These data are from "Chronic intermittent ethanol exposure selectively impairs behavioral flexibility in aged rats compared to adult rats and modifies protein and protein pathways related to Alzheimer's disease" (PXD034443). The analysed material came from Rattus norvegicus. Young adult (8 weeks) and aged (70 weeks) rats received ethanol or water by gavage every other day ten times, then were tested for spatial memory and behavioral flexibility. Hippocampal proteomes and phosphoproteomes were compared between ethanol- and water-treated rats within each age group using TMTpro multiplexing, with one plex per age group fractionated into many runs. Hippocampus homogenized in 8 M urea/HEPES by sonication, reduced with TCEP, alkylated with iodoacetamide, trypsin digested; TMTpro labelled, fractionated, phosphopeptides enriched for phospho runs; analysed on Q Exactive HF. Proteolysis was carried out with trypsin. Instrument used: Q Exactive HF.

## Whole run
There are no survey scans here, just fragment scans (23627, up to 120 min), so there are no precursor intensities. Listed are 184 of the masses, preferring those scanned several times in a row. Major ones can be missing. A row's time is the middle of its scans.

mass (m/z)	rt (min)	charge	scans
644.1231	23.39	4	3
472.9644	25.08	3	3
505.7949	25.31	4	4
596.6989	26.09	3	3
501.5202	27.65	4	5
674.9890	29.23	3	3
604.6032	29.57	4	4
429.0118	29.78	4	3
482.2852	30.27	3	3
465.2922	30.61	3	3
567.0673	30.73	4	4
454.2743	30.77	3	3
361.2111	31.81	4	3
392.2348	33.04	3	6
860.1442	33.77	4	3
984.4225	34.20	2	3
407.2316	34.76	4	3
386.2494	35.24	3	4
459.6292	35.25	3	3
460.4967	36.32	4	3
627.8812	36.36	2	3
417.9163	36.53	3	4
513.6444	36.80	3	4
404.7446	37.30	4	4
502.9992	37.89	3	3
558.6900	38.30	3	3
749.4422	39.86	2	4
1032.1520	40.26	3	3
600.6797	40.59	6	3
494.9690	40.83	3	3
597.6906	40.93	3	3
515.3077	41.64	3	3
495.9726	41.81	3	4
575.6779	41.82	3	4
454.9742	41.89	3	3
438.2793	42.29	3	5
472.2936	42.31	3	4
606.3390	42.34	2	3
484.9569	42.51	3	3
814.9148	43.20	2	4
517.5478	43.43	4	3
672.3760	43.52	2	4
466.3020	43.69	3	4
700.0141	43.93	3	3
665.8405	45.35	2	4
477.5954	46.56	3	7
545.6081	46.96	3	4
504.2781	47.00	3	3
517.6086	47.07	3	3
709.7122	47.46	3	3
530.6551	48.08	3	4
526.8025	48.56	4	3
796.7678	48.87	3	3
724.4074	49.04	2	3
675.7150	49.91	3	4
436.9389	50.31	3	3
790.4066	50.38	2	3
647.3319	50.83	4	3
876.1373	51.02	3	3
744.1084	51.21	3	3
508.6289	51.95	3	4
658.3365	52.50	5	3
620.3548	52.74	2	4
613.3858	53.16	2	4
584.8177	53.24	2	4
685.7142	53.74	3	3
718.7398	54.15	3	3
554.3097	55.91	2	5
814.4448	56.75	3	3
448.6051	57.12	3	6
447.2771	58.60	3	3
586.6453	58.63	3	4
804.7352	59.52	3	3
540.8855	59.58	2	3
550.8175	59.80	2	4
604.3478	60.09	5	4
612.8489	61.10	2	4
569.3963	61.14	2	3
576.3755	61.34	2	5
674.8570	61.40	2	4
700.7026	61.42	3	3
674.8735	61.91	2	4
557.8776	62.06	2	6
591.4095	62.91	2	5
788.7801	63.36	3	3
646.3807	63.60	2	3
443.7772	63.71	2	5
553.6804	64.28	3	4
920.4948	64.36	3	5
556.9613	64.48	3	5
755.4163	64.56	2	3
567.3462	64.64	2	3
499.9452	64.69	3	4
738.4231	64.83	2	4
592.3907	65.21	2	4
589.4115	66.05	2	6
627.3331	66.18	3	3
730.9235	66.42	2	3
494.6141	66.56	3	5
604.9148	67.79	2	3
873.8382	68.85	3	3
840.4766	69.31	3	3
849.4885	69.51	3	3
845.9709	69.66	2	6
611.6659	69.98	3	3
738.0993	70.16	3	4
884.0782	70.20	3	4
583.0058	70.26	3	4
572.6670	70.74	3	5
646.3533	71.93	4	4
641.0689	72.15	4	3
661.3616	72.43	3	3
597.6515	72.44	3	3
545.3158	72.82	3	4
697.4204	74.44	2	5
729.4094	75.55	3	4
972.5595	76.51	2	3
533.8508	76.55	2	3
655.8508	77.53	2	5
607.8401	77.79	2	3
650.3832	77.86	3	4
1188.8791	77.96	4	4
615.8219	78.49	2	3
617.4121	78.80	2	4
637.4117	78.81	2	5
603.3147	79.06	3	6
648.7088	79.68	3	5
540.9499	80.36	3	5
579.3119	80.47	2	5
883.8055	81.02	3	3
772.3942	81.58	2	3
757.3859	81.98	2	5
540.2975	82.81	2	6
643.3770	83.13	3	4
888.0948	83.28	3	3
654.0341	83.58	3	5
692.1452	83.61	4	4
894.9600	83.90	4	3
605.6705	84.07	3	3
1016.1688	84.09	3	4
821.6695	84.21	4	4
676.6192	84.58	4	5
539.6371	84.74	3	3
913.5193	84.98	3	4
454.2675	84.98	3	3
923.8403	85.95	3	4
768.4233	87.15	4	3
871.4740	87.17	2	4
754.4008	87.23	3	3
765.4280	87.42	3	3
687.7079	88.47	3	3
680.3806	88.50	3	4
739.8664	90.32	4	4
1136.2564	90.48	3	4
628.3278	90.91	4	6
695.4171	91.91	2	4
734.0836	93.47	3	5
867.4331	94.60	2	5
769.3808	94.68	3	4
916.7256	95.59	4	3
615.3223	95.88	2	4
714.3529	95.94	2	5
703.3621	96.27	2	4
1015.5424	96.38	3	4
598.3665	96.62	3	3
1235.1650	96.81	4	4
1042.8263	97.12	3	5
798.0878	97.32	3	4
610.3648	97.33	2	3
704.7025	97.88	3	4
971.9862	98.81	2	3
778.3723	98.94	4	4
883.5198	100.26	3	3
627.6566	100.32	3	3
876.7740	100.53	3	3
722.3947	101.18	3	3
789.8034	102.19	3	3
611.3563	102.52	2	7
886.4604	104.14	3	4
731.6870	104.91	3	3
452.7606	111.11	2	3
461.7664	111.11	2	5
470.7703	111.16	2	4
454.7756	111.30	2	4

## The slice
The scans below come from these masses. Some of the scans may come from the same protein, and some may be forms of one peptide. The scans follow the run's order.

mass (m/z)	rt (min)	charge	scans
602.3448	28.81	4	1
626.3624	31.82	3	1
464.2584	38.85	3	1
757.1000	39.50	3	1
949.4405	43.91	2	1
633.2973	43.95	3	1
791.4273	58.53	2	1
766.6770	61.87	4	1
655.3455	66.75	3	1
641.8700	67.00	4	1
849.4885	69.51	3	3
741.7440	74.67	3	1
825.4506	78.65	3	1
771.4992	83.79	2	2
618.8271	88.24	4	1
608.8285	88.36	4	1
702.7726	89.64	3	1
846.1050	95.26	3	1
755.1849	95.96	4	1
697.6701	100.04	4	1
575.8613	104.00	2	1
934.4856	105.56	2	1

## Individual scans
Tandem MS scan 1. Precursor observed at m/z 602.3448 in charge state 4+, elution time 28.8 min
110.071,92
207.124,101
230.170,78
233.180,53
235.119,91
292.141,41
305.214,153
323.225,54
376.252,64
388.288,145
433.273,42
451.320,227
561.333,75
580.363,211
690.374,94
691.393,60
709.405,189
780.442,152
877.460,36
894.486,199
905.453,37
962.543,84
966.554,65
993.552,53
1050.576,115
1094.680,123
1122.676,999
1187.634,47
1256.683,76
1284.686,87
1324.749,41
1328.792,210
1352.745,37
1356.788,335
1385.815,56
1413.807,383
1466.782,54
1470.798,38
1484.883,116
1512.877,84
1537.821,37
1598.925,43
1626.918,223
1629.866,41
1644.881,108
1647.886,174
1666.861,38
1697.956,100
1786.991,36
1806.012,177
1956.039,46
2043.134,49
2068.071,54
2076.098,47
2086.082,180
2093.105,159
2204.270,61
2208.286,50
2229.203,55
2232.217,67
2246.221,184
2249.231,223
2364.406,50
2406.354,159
ID: (+304.21)-AGQEK(+304.21)PHGVNAEEK(+304.21)
Assignment confidence: 0.99
Protein: Spen family transcriptional repressor (Spen, F1M816)
Fragment matches: 1122.68 = b5; 1413.81 = b8; 1356.79 = b7; 451.32 = y1; 1626.92 = b10; 580.36 = y2; 1328.79 = a7; 894.49 = y5; 709.41 = y3; 2406.35 = p; 305.21 = intact tag; 780.44 = y4; 1094.68 = a5; 1484.88 = a9; 1050.58 = y7; 207.12 = PH-CO internal; 1697.96 = b11; 690.37 = b4; 110.07 = Imm-H; 235.12 = PH internal; 1284.69 = y9; 1512.88 = b9; 561.33 = b3; 376.25 = b1; 691.39 = y3-H2O; 1385.82 = a8; 993.55 = y6; 1187.63 = y8; 1956.04 = b13; 1598.93 = a10; 433.27 = b2; 292.14 = PHG internal; 877.46 = y5-NH3

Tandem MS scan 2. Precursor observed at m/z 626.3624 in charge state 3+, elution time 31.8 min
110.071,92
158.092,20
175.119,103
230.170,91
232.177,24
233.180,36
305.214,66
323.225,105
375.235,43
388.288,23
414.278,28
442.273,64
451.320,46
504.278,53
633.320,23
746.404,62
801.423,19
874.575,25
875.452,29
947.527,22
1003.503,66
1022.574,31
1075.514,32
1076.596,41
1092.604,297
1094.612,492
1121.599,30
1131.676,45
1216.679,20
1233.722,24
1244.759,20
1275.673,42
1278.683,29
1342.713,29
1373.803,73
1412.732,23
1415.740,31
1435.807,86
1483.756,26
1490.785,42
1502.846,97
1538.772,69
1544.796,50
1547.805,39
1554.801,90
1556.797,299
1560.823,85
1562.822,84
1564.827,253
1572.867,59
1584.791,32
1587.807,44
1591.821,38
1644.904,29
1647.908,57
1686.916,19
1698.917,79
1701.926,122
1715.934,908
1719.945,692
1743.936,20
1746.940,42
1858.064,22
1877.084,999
ID: (+304.21)-HK(+304.21)QELEELSR
Assignment confidence: 0.90
Protein: Protein orai-3 (Orai3, Q6AXR8)
Fragment matches: 1877.08 = p; 175.12 = y1; 1502.85 = b7; 110.07 = Imm-H; 1435.81 = y9; 1373.80 = b6; 1003.50 = y8; 305.21 = intact tag; 442.27 = b1; 746.40 = y6; 504.28 = y4; 1131.68 = b4; 375.24 = y3; 875.45 = y7; 414.28 = a1; 874.58 = b2; 633.32 = y5; 1244.76 = b5; 158.09 = y1-NH3

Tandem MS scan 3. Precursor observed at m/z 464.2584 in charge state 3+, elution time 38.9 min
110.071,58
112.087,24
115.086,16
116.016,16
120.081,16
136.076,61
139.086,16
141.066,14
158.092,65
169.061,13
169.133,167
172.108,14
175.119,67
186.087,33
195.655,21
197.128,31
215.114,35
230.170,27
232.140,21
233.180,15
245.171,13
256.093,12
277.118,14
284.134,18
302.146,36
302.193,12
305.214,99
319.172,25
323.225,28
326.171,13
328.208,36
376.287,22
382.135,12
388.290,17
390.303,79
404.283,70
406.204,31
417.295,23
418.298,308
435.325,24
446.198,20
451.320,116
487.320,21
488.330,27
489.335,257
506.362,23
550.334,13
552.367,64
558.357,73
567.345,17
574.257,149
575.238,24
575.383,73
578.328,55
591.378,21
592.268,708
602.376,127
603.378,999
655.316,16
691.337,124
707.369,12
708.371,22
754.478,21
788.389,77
ID: (+304.21)-IANPVEGSSGR
Assignment confidence: 0.99
Protein: Poly(rC) binding protein 1 (Pcbp1, A0A8I6AH91)
Fragment matches: 603.38 = b3; 592.27 = y6; 418.30 = b1; 489.34 = b2; 169.13 = PV-CO internal; 574.26 = y6-H2O; 691.34 = y7; 305.21 = intact tag; 390.30 = a1; 788.39 = y8; 575.38 = a3; 175.12 = y1; 158.09 = y1-NH3; 302.15 = y3-NH3; 215.11 = y2-NH3; 186.09 = AN internal; 197.13 = PV internal; 406.20 = y4; 319.17 = y3; 112.09 = Imm-R-NH3; 575.24 = y6-NH3; 232.14 = y2; 446.20 = y5-NH3; 326.17 = PVE internal

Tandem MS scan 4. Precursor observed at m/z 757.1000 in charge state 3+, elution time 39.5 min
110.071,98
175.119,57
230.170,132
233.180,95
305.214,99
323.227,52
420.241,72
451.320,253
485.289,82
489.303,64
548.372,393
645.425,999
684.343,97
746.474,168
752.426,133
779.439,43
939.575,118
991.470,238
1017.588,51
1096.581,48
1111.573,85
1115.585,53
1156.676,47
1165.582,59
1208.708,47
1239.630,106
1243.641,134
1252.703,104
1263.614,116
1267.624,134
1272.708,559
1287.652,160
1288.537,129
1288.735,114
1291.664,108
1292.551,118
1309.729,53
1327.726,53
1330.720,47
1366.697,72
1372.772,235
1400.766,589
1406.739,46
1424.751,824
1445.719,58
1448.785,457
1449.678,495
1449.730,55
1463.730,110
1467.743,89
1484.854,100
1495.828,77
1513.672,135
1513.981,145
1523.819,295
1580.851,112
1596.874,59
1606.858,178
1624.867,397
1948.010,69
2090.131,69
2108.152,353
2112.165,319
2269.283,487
ID: (+304.21)-DK(+304.21)SPSEGDVTPPK(+304.21)
Assignment confidence: 0.99
Protein: CRACD like (Cracdl, A0A8I6AQQ3)
Fragment matches: 645.43 = y3; 1424.75 = b8; 2269.28 = p; 1624.87 = b10; 548.37 = y2; 1523.82 = b9; 451.32 = y1; 1606.86 = b10-H2O; 746.47 = y4; 939.58 = b3; 1252.70 = b6; 305.21 = intact tag; 1495.83 = a9; 420.24 = b1; 1596.87 = a10; 1309.73 = b7; 1017.59 = y7; 1330.72 = y10; 1406.74 = b8-H2O

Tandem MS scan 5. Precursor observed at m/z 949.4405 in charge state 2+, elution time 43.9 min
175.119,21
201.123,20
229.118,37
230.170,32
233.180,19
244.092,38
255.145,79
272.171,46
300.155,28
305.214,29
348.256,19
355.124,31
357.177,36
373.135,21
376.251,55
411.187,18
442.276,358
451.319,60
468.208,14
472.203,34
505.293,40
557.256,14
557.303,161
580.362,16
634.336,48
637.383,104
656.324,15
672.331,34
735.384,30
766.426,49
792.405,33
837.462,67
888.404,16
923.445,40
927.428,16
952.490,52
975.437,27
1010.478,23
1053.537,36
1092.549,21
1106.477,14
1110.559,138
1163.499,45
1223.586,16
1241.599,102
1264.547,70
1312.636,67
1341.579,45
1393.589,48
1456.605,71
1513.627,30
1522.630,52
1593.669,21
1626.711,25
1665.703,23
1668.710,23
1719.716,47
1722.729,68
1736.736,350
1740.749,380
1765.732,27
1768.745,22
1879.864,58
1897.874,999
ID: (+304.21)-AEETGMSSEDDGLPR
Assignment confidence: 0.99
Protein: CRACD like (Cracdl, A0A8I6AQQ3)
Fragment matches: 1897.87 = p; 442.28 = y4; 557.30 = y5; 255.15 = y2-NH3; 1456.61 = b11; 1264.55 = y12; 376.25 = b1; 1522.63 = y14; 1393.59 = y13; 634.34 = b3; 272.17 = y2; 1163.50 = y11; 1341.58 = b10; 923.45 = b6; 505.29 = b2; 672.33 = y6; 792.41 = b5; 1513.63 = b12; 735.38 = b4; 305.21 = intact tag; 975.44 = y9; 1626.71 = b13; 1010.48 = b7; 175.12 = y1; 348.26 = a1; 888.40 = y8; 1106.48 = y10

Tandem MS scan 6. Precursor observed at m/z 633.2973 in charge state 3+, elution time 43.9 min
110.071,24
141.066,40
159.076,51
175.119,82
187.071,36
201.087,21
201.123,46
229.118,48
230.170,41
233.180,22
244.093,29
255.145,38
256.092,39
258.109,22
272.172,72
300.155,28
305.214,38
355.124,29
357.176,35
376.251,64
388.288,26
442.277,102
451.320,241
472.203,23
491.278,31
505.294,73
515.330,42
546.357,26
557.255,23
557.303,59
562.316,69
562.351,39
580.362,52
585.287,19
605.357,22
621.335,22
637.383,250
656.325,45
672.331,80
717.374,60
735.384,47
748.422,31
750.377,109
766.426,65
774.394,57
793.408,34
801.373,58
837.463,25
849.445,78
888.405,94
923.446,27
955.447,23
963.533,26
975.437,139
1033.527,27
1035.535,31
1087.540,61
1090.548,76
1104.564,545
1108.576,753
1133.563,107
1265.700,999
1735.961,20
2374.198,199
Same neutral mass as scan 5, in a different charge state and at about the same time. Shared peaks include scan 5's b6, y1, y2, y4, y5, y6, y8 and y9.
ID: (+304.21)-AEETGMSSEDDGLPR
Assignment confidence: 0.99
Protein: CRACD like (Cracdl, A0A8I6AQQ3)
Fragment matches: 975.44 = y9; 442.28 = y4; 888.41 = y8; 175.12 = y1; 672.33 = y6; 505.29 = b2; 272.17 = y2; 376.25 = b1; 717.37 = b4-H2O; 557.30 = y5; 801.37 = y7; 774.39 = b5-H2O; 735.38 = b4; 255.15 = y2-NH3; 305.21 = intact tag; 923.45 = b6

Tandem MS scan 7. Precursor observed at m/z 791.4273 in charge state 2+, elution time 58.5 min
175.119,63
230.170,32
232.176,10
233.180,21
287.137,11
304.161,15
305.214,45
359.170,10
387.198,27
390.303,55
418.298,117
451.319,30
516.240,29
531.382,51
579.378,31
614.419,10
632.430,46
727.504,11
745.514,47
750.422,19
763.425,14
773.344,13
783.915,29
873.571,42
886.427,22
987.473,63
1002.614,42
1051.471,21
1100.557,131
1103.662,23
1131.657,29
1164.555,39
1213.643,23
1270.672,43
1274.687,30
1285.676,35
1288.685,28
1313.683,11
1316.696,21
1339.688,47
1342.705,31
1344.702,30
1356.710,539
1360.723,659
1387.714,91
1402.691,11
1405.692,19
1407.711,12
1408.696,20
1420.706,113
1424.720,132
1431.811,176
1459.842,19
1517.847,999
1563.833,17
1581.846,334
ID: (+304.21)-IITLQEEM(+15.99)ER
Assignment confidence: 0.90
Protein: Protein RUFY3 (Rufy3, Q5FVJ0)
Fragment matches: 1581.85 = p; 1100.56 = y9-CH4SO; 418.30 = b1; 175.12 = y1; 987.47 = y8-CH4SO; 390.30 = a1; 531.38 = b2; 745.51 = b4; 632.43 = b3; 305.21 = intact tag; 1002.61 = b6; 873.57 = b5; 1164.56 = y9; 516.24 = y4-CH4SO; 1131.66 = b7; 387.20 = y3-CH4SO; 1103.66 = a7; 886.43 = y7-CH4SO; 1051.47 = y8; 304.16 = y2; 773.34 = y6-CH4SO; 727.50 = b4-H2O; 287.14 = y2-NH3; 614.42 = b3-H2O

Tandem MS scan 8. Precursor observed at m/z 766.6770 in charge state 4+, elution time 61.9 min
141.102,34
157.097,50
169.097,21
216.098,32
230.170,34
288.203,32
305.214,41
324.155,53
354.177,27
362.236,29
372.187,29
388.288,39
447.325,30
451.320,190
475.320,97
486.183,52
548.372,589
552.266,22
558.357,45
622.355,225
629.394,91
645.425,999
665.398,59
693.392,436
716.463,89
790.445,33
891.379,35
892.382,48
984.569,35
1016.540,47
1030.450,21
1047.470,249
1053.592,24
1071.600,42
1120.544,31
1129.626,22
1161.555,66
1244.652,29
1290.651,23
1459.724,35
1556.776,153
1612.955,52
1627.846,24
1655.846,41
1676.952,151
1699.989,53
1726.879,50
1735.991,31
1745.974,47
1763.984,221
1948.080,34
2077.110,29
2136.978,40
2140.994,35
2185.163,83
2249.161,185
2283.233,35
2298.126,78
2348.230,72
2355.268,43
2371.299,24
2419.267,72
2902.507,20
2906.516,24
ID: (+304.21)-GIM(+15.99)APPEIDK(+304.21)SPSEGDVAPPK(+304.21)
Assignment confidence: 0.99
Protein: CRACD like (Cracdl, A0A8I6AQQ3)
Fragment matches: 645.43 = y3; 548.37 = y2; 693.39 = b4; 622.36 = b3; 1763.98 = b11; 451.32 = y1; 2249.16 = b16; 1676.95 = b10; 475.32 = b2; 629.39 = b4-CH4SO; 716.46 = y4; 2185.16 = b16-CH4SO; 2419.27 = b18; 2348.23 = b17; 665.40 = a4; 1699.99 = b11-CH4SO; 324.16 = PPE internal; 486.18 = PSEGD internal; 1612.96 = b10-CH4SO; 1745.97 = b11-H2O; 1016.54 = b7; 558.36 = b3-CH4SO; 2355.27 = b18-CH4SO; 305.21 = intact tag; 984.57 = PPEIDK(+304.21) internal; 141.10 = AP-CO internal; 1948.08 = b13; 790.45 = b5; 1735.99 = a11; 447.33 = a2; 1244.65 = b9; 362.24 = b1; 2077.11 = b14; 2371.30 = y17; 552.27 = PPEID internal; 1129.63 = b8; 169.10 = AP internal

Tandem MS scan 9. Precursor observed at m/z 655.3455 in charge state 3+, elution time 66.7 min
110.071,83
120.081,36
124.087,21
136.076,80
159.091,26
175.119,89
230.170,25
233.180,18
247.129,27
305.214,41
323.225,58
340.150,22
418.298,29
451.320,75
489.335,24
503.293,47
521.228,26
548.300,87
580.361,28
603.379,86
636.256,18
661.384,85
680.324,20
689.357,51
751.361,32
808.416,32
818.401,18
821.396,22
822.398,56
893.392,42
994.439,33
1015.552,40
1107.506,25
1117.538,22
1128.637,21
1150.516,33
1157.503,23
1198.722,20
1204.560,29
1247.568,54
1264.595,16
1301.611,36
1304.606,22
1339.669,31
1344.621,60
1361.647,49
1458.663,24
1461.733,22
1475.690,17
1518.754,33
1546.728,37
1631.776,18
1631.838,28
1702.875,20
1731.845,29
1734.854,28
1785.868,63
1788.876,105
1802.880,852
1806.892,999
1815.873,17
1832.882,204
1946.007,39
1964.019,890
ID: (+304.21)-LANPPPMVEGEGLASR plus a sodium ion in place of a proton (+21.982 Da), site not determined
Assignment confidence: 0.40
Lower-ranked matches: other, probability 0.60
Protein: Ankyrin-3 (Ank3, O70511), if the peptide is right
Fragment matches: 1964.02 = p; 175.12 = y1; 603.38 = b3; 1344.62 = y13-NH3; 1247.57 = y12-NH3; 689.36 = y7; 1361.65 = y13; 503.29 = y5; 305.21 = intact tag; 1546.73 = y15; 1150.52 = y11-NH3; 1518.75 = b12; 418.30 = b1; 1631.84 = b13; 489.34 = b2; 1458.66 = y14-NH3; 1461.73 = b11; 1702.88 = b14; 1475.69 = y14; 1264.60 = y12

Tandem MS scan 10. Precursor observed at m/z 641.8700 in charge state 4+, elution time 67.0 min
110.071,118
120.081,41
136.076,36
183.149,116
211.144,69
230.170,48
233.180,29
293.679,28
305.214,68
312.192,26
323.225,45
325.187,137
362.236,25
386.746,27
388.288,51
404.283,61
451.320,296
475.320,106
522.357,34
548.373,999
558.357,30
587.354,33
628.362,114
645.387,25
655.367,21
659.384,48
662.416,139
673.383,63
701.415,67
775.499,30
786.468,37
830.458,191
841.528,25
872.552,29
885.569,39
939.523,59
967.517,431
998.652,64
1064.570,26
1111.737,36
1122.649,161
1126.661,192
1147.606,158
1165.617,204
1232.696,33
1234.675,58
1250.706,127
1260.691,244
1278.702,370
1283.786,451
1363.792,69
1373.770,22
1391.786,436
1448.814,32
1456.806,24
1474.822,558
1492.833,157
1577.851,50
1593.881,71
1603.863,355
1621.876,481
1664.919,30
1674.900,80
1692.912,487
ID: (+304.21)-VAPEEHPTLLTEAPLNPK(+304.21)
Assignment confidence: 0.99
Protein: Actin, alpha cardiac muscle 1 (Actc1, P68035) (or a close relative)
Fragment matches: 548.37 = y2; 1474.82 = b11-H2O; 1692.91 = b13; 1621.88 = b12; 1391.79 = b10; 967.52 = b6; 1278.70 = b9; 1603.86 = b12-H2O; 451.32 = y1; 1260.69 = b9-H2O; 1165.62 = b8; 830.46 = b5; 1147.61 = b8-H2O; 1492.83 = b11; 662.42 = y3; 325.19 = PLN internal; 1250.71 = a9; 110.07 = Imm-H; 183.15 = PL-CO internal; 475.32 = b2; 1674.90 = b13-H2O; 1593.88 = a12; 1363.79 = a10; 211.14 = PL internal; 305.21 = intact tag; 701.42 = b4; 404.28 = b1; 939.52 = a6; 1664.92 = a13; 775.50 = y4; 872.55 = y5; 1064.57 = b7; 312.19 = PTL internal; 645.39 = y3-NH3; 1373.77 = b10-H2O; 655.37 = PTLLTE internal

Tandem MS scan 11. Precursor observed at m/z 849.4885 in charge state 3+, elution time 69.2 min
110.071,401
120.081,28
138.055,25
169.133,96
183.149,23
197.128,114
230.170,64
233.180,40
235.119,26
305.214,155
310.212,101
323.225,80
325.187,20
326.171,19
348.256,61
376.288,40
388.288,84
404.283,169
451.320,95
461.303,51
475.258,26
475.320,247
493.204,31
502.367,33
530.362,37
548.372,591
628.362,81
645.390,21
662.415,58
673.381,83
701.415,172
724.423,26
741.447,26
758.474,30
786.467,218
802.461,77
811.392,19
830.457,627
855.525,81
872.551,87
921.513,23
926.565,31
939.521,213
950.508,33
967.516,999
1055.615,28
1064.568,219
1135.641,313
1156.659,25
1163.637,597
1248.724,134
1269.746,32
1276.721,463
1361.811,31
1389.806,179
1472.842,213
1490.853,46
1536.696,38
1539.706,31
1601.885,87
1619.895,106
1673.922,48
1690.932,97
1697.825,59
Against scan 10, the neutral mass is about 18.01 Da lighter. The peaks in common include that scan's b4, b5, b6, b7, y1, y2, y3 and y5.
ID: (+304.21)-VAPEEHPT(-18.01)LLTEAPLNPK(+304.21)
Assignment confidence: 0.55
Lower-ranked matches: (+304.21)-VAPEEHPTLLT(-18.01)EAPLNPK(+304.21), probability 0.25; (+304.21)-VAPEEHPTLLTE(-18.01)APLNPK(+304.21), probability 0.05; other, probability 0.15
The site of the modification is ambiguous.
Protein: Actin, alpha cardiac muscle 1 (Actc1, P68035) (or a close relative)
Fragment matches (first sequence): 967.52 = b6; 830.46 = b5; 548.37 = y2; 110.07 = Imm-H; 475.32 = b2; 1064.57 = b7; 939.52 = a6; 701.42 = b4; 404.28 = b1; 305.21 = intact tag; 197.13 = T(-18.01)L internal; 310.21 = T(-18.01)LL internal; 169.13 = T(-18.01)L-CO internal; 451.32 = y1; 872.55 = y5; 855.53 = y5-NH3; 802.46 = a5; 662.42 = y3; 376.29 = a1; 530.36 = y2-H2O; 1269.75 = y9-NH3; 493.20 = PEEH internal; 926.57 = y6-NH3; 758.47 = y4-NH3; 235.12 = HP internal; 475.26 = b6-H2O^2+; 1156.66 = y8-NH3; 645.39 = y3-NH3; 325.19 = PLN internal

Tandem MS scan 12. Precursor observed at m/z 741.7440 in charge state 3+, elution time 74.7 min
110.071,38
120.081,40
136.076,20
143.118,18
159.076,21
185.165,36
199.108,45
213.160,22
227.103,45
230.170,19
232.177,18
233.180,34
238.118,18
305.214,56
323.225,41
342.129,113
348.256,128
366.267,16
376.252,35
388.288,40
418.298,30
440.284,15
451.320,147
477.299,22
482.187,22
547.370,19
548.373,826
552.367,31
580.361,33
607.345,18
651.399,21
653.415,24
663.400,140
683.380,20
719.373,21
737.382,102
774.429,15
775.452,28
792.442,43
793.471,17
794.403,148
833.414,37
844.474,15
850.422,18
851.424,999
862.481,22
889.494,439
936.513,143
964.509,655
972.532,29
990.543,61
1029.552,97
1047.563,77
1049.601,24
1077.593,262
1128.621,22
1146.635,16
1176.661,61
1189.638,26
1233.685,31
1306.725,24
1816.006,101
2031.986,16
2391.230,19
ID: (+304.21)-ATEMGGILVGTPEDPK(+304.21)
Assignment confidence: 0.99
Protein: Bifunctional epoxide hydrolase 2 (Ephx2, P80299)
Fragment matches: 851.42 = b6; 548.37 = y2; 964.51 = b7; 889.49 = y5; 1077.59 = b8; 794.40 = b5; 451.32 = y1; 936.51 = a7; 663.40 = y3; 348.26 = a1; 342.13 = PED internal; 737.38 = b4; 1029.55 = y7-H2O; 1047.56 = y7; 990.54 = y6; 1176.66 = b9; 305.21 = intact tag; 227.10 = PE internal; 199.11 = TP internal; 792.44 = y4; 833.41 = b6-H2O; 185.17 = LV-CO internal; 376.25 = b1; 1233.69 = b10; 972.53 = y6-H2O; 1049.60 = a8; 477.30 = b2; 1128.62 = y8-H2O; 213.16 = LV internal; 719.37 = b4-H2O; 159.08 = GT internal; 1146.64 = y8; 774.43 = y4-H2O

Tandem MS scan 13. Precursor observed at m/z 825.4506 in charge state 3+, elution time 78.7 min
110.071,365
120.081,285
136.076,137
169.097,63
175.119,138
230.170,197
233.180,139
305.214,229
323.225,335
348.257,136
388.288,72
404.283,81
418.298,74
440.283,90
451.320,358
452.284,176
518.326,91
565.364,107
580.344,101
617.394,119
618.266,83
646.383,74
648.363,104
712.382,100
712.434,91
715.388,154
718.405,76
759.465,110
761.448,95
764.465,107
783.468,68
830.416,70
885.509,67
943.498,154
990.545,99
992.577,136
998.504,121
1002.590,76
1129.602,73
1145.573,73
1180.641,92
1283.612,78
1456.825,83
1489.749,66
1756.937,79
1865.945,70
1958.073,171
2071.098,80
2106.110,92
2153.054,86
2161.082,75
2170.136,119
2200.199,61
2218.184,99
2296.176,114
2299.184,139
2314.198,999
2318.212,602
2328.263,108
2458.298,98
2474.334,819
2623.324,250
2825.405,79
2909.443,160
ID: unassigned

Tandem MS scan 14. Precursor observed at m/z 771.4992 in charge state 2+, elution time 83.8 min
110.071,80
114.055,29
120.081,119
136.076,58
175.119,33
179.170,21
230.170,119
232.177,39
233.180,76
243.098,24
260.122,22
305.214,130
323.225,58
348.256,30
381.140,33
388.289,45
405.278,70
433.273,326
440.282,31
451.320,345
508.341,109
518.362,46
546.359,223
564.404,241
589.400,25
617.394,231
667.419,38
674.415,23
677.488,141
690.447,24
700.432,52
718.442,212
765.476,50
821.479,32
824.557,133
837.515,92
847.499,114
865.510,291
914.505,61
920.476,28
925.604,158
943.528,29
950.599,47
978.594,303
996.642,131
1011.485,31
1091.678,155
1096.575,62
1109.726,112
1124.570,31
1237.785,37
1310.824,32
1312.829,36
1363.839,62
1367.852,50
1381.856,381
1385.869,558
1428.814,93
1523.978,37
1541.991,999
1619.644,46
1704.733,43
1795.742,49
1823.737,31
ID: (+304.21)-QLATFILK(+304.21)
Assignment confidence: 0.99
Protein: Galactocerebrosidase (Galc, G3V6H1)
Fragment matches: 1541.99 = p; 451.32 = y1; 433.27 = b1; 978.59 = b6; 865.51 = b5; 564.40 = y2; 617.39 = b3; 546.36 = b2; 718.44 = b4; 925.60 = y5; 1091.68 = b7; 677.49 = y3; 824.56 = y4; 996.64 = y6; 305.21 = intact tag; 120.08 = Imm-F; 847.50 = b5-H2O; 1109.73 = y7; 837.52 = a5; 405.28 = a1; 700.43 = b4-H2O; 950.60 = a6; 518.36 = a2; 589.40 = a3; 690.45 = a4

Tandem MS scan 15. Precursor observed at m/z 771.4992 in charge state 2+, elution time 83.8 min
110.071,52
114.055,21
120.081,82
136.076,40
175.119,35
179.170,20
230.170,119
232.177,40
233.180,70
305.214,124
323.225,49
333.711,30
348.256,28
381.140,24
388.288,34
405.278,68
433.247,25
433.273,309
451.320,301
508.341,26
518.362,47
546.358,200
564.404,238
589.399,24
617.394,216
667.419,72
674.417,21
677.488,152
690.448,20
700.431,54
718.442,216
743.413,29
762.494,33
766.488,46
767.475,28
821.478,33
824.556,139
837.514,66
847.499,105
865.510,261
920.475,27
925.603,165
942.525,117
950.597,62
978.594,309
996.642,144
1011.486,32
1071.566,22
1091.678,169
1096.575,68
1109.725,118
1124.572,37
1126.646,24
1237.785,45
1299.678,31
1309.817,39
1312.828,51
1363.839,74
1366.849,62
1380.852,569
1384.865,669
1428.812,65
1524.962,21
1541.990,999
Same precursor as scan 14 and at about the same time. Recurring here: scan 14's b7, y1, y2, y3, y4, y5, y6 and y7.
ID: (+304.21)-QLATFILK(+304.21)
Assignment confidence: 0.99
Protein: Galactocerebrosidase (Galc, G3V6H1)
Fragment matches: 1541.99 = p; 433.27 = b1; 978.59 = b6; 451.32 = y1; 865.51 = b5; 564.40 = y2; 718.44 = b4; 617.39 = b3; 546.36 = b2; 1091.68 = b7; 925.60 = y5; 677.49 = y3; 996.64 = y6; 824.56 = y4; 305.21 = intact tag; 1109.73 = y7; 847.50 = b5-H2O; 120.08 = Imm-F; 405.28 = a1; 837.51 = a5; 950.60 = a6; 700.43 = b4-H2O; 518.36 = a2; 762.49 = p-H2O^2+; 433.25 = LATF internal; 589.40 = a3; 690.45 = a4

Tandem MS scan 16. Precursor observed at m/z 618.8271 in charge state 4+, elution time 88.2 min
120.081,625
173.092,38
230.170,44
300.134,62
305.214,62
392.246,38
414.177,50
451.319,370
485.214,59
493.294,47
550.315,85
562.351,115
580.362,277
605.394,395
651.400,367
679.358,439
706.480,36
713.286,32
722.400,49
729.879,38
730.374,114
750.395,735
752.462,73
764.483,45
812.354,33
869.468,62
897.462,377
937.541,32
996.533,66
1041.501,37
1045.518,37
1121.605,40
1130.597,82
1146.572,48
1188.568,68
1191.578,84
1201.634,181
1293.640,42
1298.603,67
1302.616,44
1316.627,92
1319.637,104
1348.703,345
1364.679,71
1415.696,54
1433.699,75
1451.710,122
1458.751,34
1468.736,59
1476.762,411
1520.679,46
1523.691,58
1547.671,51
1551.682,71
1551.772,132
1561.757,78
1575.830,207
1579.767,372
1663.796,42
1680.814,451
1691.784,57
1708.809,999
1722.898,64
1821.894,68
ID: unidentified

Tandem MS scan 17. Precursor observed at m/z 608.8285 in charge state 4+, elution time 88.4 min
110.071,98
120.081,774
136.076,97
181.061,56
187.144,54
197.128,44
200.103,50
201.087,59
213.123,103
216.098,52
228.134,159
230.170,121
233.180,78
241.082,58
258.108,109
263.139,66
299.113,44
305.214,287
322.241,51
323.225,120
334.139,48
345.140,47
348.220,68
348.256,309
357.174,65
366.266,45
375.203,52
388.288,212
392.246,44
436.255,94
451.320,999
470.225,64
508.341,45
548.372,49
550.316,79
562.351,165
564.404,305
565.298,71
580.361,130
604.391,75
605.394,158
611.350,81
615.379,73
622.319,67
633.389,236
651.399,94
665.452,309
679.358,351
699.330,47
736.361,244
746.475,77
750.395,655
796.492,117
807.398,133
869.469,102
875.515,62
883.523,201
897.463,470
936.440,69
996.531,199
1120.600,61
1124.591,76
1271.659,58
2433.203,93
ID: unidentified

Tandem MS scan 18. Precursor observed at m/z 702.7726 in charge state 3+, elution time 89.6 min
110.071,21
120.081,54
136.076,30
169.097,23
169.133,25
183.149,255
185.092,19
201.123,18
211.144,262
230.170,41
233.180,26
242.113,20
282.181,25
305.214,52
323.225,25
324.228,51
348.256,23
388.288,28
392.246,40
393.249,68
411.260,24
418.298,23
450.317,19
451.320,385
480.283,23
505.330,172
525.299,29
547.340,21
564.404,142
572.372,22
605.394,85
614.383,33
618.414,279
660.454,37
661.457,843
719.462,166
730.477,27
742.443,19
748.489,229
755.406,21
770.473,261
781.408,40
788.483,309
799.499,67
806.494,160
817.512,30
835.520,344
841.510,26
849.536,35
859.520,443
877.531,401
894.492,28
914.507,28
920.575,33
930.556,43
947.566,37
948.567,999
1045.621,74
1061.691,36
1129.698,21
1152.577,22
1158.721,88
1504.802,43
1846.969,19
ID: (+304.21)-SIITSAAPLISSPLK(+304.21)
Assignment confidence: 0.99
Protein: Ankyrin-3 (Ank3, O70511)
Fragment matches: 948.57 = b7; 661.46 = y3; 859.52 = b6-H2O; 877.53 = b6; 451.32 = y1; 835.52 = y5; 788.48 = b5-H2O; 618.41 = b3; 211.14 = PL internal; 183.15 = PL-CO internal; 748.49 = y4; 505.33 = b2; 719.46 = b4; 806.49 = b5; 564.40 = y2; 1045.62 = b8; 305.21 = intact tag; 324.23 = PLI internal; 930.56 = b7-H2O; 392.25 = b1; 1061.69 = y7; 849.54 = a6; 920.58 = a7; 817.51 = y5-H2O; 730.48 = y4-H2O; 282.18 = APL internal; 411.26 = PLIS internal; 169.10 = AP internal; 185.09 = SP internal; 201.12 = IS internal

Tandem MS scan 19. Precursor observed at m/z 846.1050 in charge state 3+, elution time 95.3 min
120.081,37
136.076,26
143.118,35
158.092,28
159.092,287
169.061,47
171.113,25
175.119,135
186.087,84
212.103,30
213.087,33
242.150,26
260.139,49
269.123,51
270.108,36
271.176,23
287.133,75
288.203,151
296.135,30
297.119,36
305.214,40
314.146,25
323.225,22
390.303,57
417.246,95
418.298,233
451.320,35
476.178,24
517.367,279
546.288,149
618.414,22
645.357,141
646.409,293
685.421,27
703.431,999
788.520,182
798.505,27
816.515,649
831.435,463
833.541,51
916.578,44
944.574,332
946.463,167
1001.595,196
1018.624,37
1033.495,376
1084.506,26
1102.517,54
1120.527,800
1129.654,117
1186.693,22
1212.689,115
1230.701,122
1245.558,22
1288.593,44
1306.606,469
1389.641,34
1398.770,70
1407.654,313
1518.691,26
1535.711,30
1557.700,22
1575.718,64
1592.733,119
ID: (+304.21)-LVEGLQGQTWSSDWVEELR
Assignment confidence: 0.99
Protein: 2-hydroxyacyl-CoA lyase 2 (Ilvbl, A6K931)
Fragment matches: 703.43 = b4; 1120.53 = y9; 816.52 = b5; 1306.61 = y10; 831.44 = y6; 1033.50 = y8; 944.57 = b6; 1407.65 = y11; 646.41 = b3; 159.09 = Imm-W; 517.37 = b2; 418.30 = b1; 1001.60 = b7; 788.52 = a5; 946.46 = y7; 288.20 = y2; 546.29 = y4; 645.36 = y5; 175.12 = y1; 1230.70 = b9; 1592.73 = y13; 1129.65 = b8; 1212.69 = b9-H2O; 417.25 = y3; 186.09 = QG internal; 287.13 = GQT internal; 1398.77 = b10-H2O; 1575.72 = y13-NH3; 390.30 = a1; 1102.52 = y9-H2O; 269.12 = GQT-H2O internal; 916.58 = a6; 1288.59 = y10-H2O; 305.21 = intact tag; 143.12 = GL-CO internal; 1389.64 = y11-H2O; 1535.71 = y12; 158.09 = y1-NH3; 798.51 = b5-H2O; 685.42 = b4-H2O; 1518.69 = y12-NH3; 242.15 = LQ internal; 314.15 = QGQ internal; 171.11 = GL internal; 476.18 = WSSD internal; 271.18 = y2-NH3; 618.41 = a3

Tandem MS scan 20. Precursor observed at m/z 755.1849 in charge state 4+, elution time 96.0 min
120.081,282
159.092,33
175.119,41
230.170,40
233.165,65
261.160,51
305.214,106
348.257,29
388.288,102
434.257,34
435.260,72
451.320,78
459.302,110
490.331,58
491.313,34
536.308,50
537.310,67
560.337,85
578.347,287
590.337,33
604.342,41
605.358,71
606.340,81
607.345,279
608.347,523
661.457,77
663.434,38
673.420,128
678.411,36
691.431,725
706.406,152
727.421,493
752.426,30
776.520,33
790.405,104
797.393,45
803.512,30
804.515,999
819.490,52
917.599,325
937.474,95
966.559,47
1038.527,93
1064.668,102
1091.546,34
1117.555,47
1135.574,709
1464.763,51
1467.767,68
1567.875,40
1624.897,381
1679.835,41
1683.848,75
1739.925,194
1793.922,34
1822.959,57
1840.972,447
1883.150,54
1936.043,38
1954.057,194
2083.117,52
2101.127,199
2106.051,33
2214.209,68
ID: (+304.21)-SVSLIIFLTDGK(+304.21)PTFGETNTLR
Assignment confidence: 0.99
Protein: Inter-alpha-trypsin inhibitor heavy chain 5 (Itih5, M0RAR2)
Fragment matches: 804.52 = b5; 691.43 = b4; 1135.57 = y10; 1840.97 = y14; 1624.90 = y12; 917.60 = b6; 578.35 = b3; 120.08 = Imm-F; 2101.13 = y16; 1739.93 = y13; 1954.06 = y15; 706.41 = TDGK(+304.21) internal; 673.42 = b4-H2O; 305.21 = intact tag; 790.41 = y7; 1064.67 = b7; 937.47 = y8; 1038.53 = y9; 560.34 = b3-H2O; 605.36 = DGK(+304.21) internal; 2214.21 = y17; 233.17 = IF-CO internal; 490.33 = GK(+304.21) internal; 1822.96 = y14-H2O; 1883.15 = b12; 2083.12 = y16-H2O; 261.16 = IF internal; 1117.56 = y10-H2O; 175.12 = y1; 604.34 = y5; 1567.88 = y11; 663.43 = a4; 1936.04 = y15-H2O; 491.31 = b2; 776.52 = a5

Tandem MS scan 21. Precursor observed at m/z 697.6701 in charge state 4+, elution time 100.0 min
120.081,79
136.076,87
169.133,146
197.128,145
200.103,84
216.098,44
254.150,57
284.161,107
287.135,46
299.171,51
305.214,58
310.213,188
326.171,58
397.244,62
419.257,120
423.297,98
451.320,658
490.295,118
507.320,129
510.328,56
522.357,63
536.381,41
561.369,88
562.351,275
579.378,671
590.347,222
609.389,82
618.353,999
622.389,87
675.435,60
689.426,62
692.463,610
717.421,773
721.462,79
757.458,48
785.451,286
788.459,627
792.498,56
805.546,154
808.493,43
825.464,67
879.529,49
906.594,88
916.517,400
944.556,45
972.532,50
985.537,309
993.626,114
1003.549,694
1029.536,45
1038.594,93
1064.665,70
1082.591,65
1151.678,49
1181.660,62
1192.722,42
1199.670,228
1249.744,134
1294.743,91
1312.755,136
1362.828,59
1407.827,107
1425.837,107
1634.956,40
ID: (+304.21)-NAQVAQSPVLLLGGAASTLLQK(+304.21)
Assignment confidence: 0.99
Protein: 2-hydroxyacyl-CoA lyase 2 (Ilvbl, A6K931)
Fragment matches: 618.35 = b3; 717.42 = b4; 1003.55 = b7; 579.38 = y2; 451.32 = y1; 788.46 = b5; 692.46 = y3; 916.52 = b6; 985.54 = b7-H2O; 562.35 = y2-NH3; 1199.67 = b9; 310.21 = PVL internal; 805.55 = y4; 169.13 = PV-CO internal; 197.13 = PV internal; 1312.76 = b10; 1249.74 = y10; 419.26 = b1; 490.30 = b2; 993.63 = y6; 284.16 = SPV internal; 1407.83 = b11-H2O; 1425.84 = b11; 423.30 = PVLL internal; 1294.74 = b10-H2O; 906.59 = y5; 561.37 = y2-H2O; 200.10 = AQ internal; 1064.67 = y7; 1082.59 = b8-H2O; 1181.66 = b9-H2O; 689.43 = a4; 397.24 = SPVL internal; 675.44 = y3-NH3; 1362.83 = y11; 305.21 = intact tag; 299.17 = AQV internal; 287.14 = AQS internal; 216.10 = QS internal; 1192.72 = y9; 536.38 = PVLLL internal; 1634.96 = b14-H2O

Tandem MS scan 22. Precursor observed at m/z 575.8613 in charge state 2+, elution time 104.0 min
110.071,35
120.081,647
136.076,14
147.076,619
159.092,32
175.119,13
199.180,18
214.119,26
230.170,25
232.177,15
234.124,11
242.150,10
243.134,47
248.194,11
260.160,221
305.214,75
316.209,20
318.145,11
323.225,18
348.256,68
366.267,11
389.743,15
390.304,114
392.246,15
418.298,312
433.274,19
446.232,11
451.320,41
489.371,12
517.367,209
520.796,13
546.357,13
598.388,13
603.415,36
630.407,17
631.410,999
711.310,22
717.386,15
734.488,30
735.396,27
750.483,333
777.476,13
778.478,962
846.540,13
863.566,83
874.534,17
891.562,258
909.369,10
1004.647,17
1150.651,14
ID: (+304.21)-IVNFLLQ
Assignment confidence: 0.99
Protein: Ankyrin-3 (Ank3, O70511)
Fragment matches: 631.41 = b3; 778.48 = b4; 120.08 = Imm-F; 147.08 = y1; 750.48 = a4; 418.30 = b1; 891.56 = b5; 260.16 = y2; 517.37 = b2; 390.30 = a1; 863.57 = a5; 305.21 = intact tag; 243.13 = y2-NH3; 603.42 = a3; 214.12 = VN internal; 874.53 = b5-NH3; 1004.65 = b6; 489.37 = a2; 242.15 = y2-H2O

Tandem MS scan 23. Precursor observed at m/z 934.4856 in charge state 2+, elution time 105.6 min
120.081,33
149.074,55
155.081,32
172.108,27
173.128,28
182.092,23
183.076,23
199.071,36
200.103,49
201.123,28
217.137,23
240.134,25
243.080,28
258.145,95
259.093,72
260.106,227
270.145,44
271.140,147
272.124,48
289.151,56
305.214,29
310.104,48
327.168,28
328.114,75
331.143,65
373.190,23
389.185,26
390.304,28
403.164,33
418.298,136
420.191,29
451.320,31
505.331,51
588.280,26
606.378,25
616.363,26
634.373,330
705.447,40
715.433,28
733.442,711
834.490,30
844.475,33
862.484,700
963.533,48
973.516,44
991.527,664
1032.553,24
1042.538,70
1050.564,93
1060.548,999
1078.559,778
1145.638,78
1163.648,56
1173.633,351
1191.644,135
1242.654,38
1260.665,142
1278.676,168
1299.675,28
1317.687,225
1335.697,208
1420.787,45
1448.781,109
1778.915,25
ID: (+304.21)-LSEVEESISGLMQAA
Assignment confidence: 0.99
Protein: COMM domain-containing protein 1 (rCG_23272, A6JQ61)
Fragment matches: 1060.55 = b7-H2O; 1078.56 = b7; 733.44 = b4; 862.48 = b5; 991.53 = b6; 1173.63 = b8-H2O; 634.37 = b3; 260.11 = MQ internal; 1317.69 = b10-H2O; 1335.70 = b10; 1278.68 = b9; 271.14 = y3-H2O; 1260.67 = b9-H2O; 418.30 = b1; 1191.64 = b8; 1448.78 = b11; 258.15 = ISG internal; 1050.56 = a7; 259.09 = EE internal; 331.14 = MQA internal; 289.15 = y3; 1163.65 = a8; 505.33 = b2; 200.10 = QA internal; 272.12 = y3-NH3; 963.53 = a6; 1420.79 = a11; 973.52 = b6-H2O; 705.45 = a4; 403.16 = y4-NH3; 844.48 = b5-H2O; 834.49 = a5; 420.19 = y4; 305.21 = intact tag; 715.43 = b4-H2O; 173.13 = SI-CO internal; 390.30 = a1; 201.12 = SI internal; 172.11 = QA-CO internal; 389.19 = SGLM internal; 616.36 = b3-H2O; 240.13 = ISG-H2O internal; 606.38 = a3; 1778.92 = b14; 373.19 = LMQ internal

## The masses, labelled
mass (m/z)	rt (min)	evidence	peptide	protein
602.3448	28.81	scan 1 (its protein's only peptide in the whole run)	(+304.21)-AGQEK(+304.21)PHGVNAEEK(+304.21)	Spen (rests on one peptide)
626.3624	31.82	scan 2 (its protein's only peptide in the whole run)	(+304.21)-HK(+304.21)QELEELSR	Orai3 (rests on one peptide)
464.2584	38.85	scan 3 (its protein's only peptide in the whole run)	(+304.21)-IANPVEGSSGR	Pcbp1 (rests on one peptide)
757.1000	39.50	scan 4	(+304.21)-DK(+304.21)SPSEGDVTPPK(+304.21)	Cracdl
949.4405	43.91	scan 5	(+304.21)-AEETGMSSEDDGLPR	Cracdl
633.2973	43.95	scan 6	(+304.21)-AEETGMSSEDDGLPR	Cracdl
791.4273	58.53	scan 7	(+304.21)-IITLQEEM(+15.99)ER	Rufy3
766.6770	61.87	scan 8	(+304.21)-GIM(+15.99)APPEIDK(+304.21)SPSEGDVAPPK(+304.21)	Cracdl
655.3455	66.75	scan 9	(+304.21)-LANPPPMVEGEGLASR with a sodium ion in place of a proton (+21.982 Da); the site is not settled (only a guess)	Ank3, if the peptide is right
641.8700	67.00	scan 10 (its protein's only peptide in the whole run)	(+304.21)-VAPEEHPTLLTEAPLNPK(+304.21)	Actc1 (or a close relative) (rests on one peptide)
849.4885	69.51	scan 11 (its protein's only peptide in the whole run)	(+304.21)-VAPEEHPT(-18.01)LLTEAPLNPK(+304.21) (site uncertain)	Actc1 (or a close relative) (rests on one peptide)
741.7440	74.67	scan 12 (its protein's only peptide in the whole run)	(+304.21)-ATEMGGILVGTPEDPK(+304.21)	Ephx2 (rests on one peptide)
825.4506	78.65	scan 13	unlabelled	-
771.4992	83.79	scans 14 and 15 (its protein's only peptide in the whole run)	(+304.21)-QLATFILK(+304.21)	Galc (rests on one peptide)
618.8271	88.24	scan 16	unlabelled	-
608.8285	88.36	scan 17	unlabelled	-
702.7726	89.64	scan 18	(+304.21)-SIITSAAPLISSPLK(+304.21)	Ank3
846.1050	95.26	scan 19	(+304.21)-LVEGLQGQTWSSDWVEELR	Ilvbl
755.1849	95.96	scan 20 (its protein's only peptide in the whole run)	(+304.21)-SVSLIIFLTDGK(+304.21)PTFGETNTLR	Itih5 (rests on one peptide)
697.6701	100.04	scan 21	(+304.21)-NAQVAQSPVLLLGGAASTLLQK(+304.21)	Ilvbl
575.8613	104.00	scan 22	(+304.21)-IVNFLLQ	Ank3
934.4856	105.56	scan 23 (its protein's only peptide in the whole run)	(+304.21)-LSEVEESISGLMQAA	COMM domain-containing protein 1 (A6JQ61) (rests on one peptide)

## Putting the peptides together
- Scans 4, 5, 6 and 8: 3 peptides of CRACD like (Cracdl, A0A8I6AQQ3). These scans cover residues 174-188, 574-586 and 608-628 of its 1160 residues.
- Scans 18 and 22: 2 peptides of Ankyrin-3 (Ank3, O70511). These scans cover residues 753-759 and 1661-1675 of its 2622 residues. Scan 9 may belong here too.
- Scans 19 and 21: 2 peptides of 2-hydroxyacyl-CoA lyase 2 (Ilvbl, A6K931). These scans cover residues 175-196 and 445-463 of its 672 residues.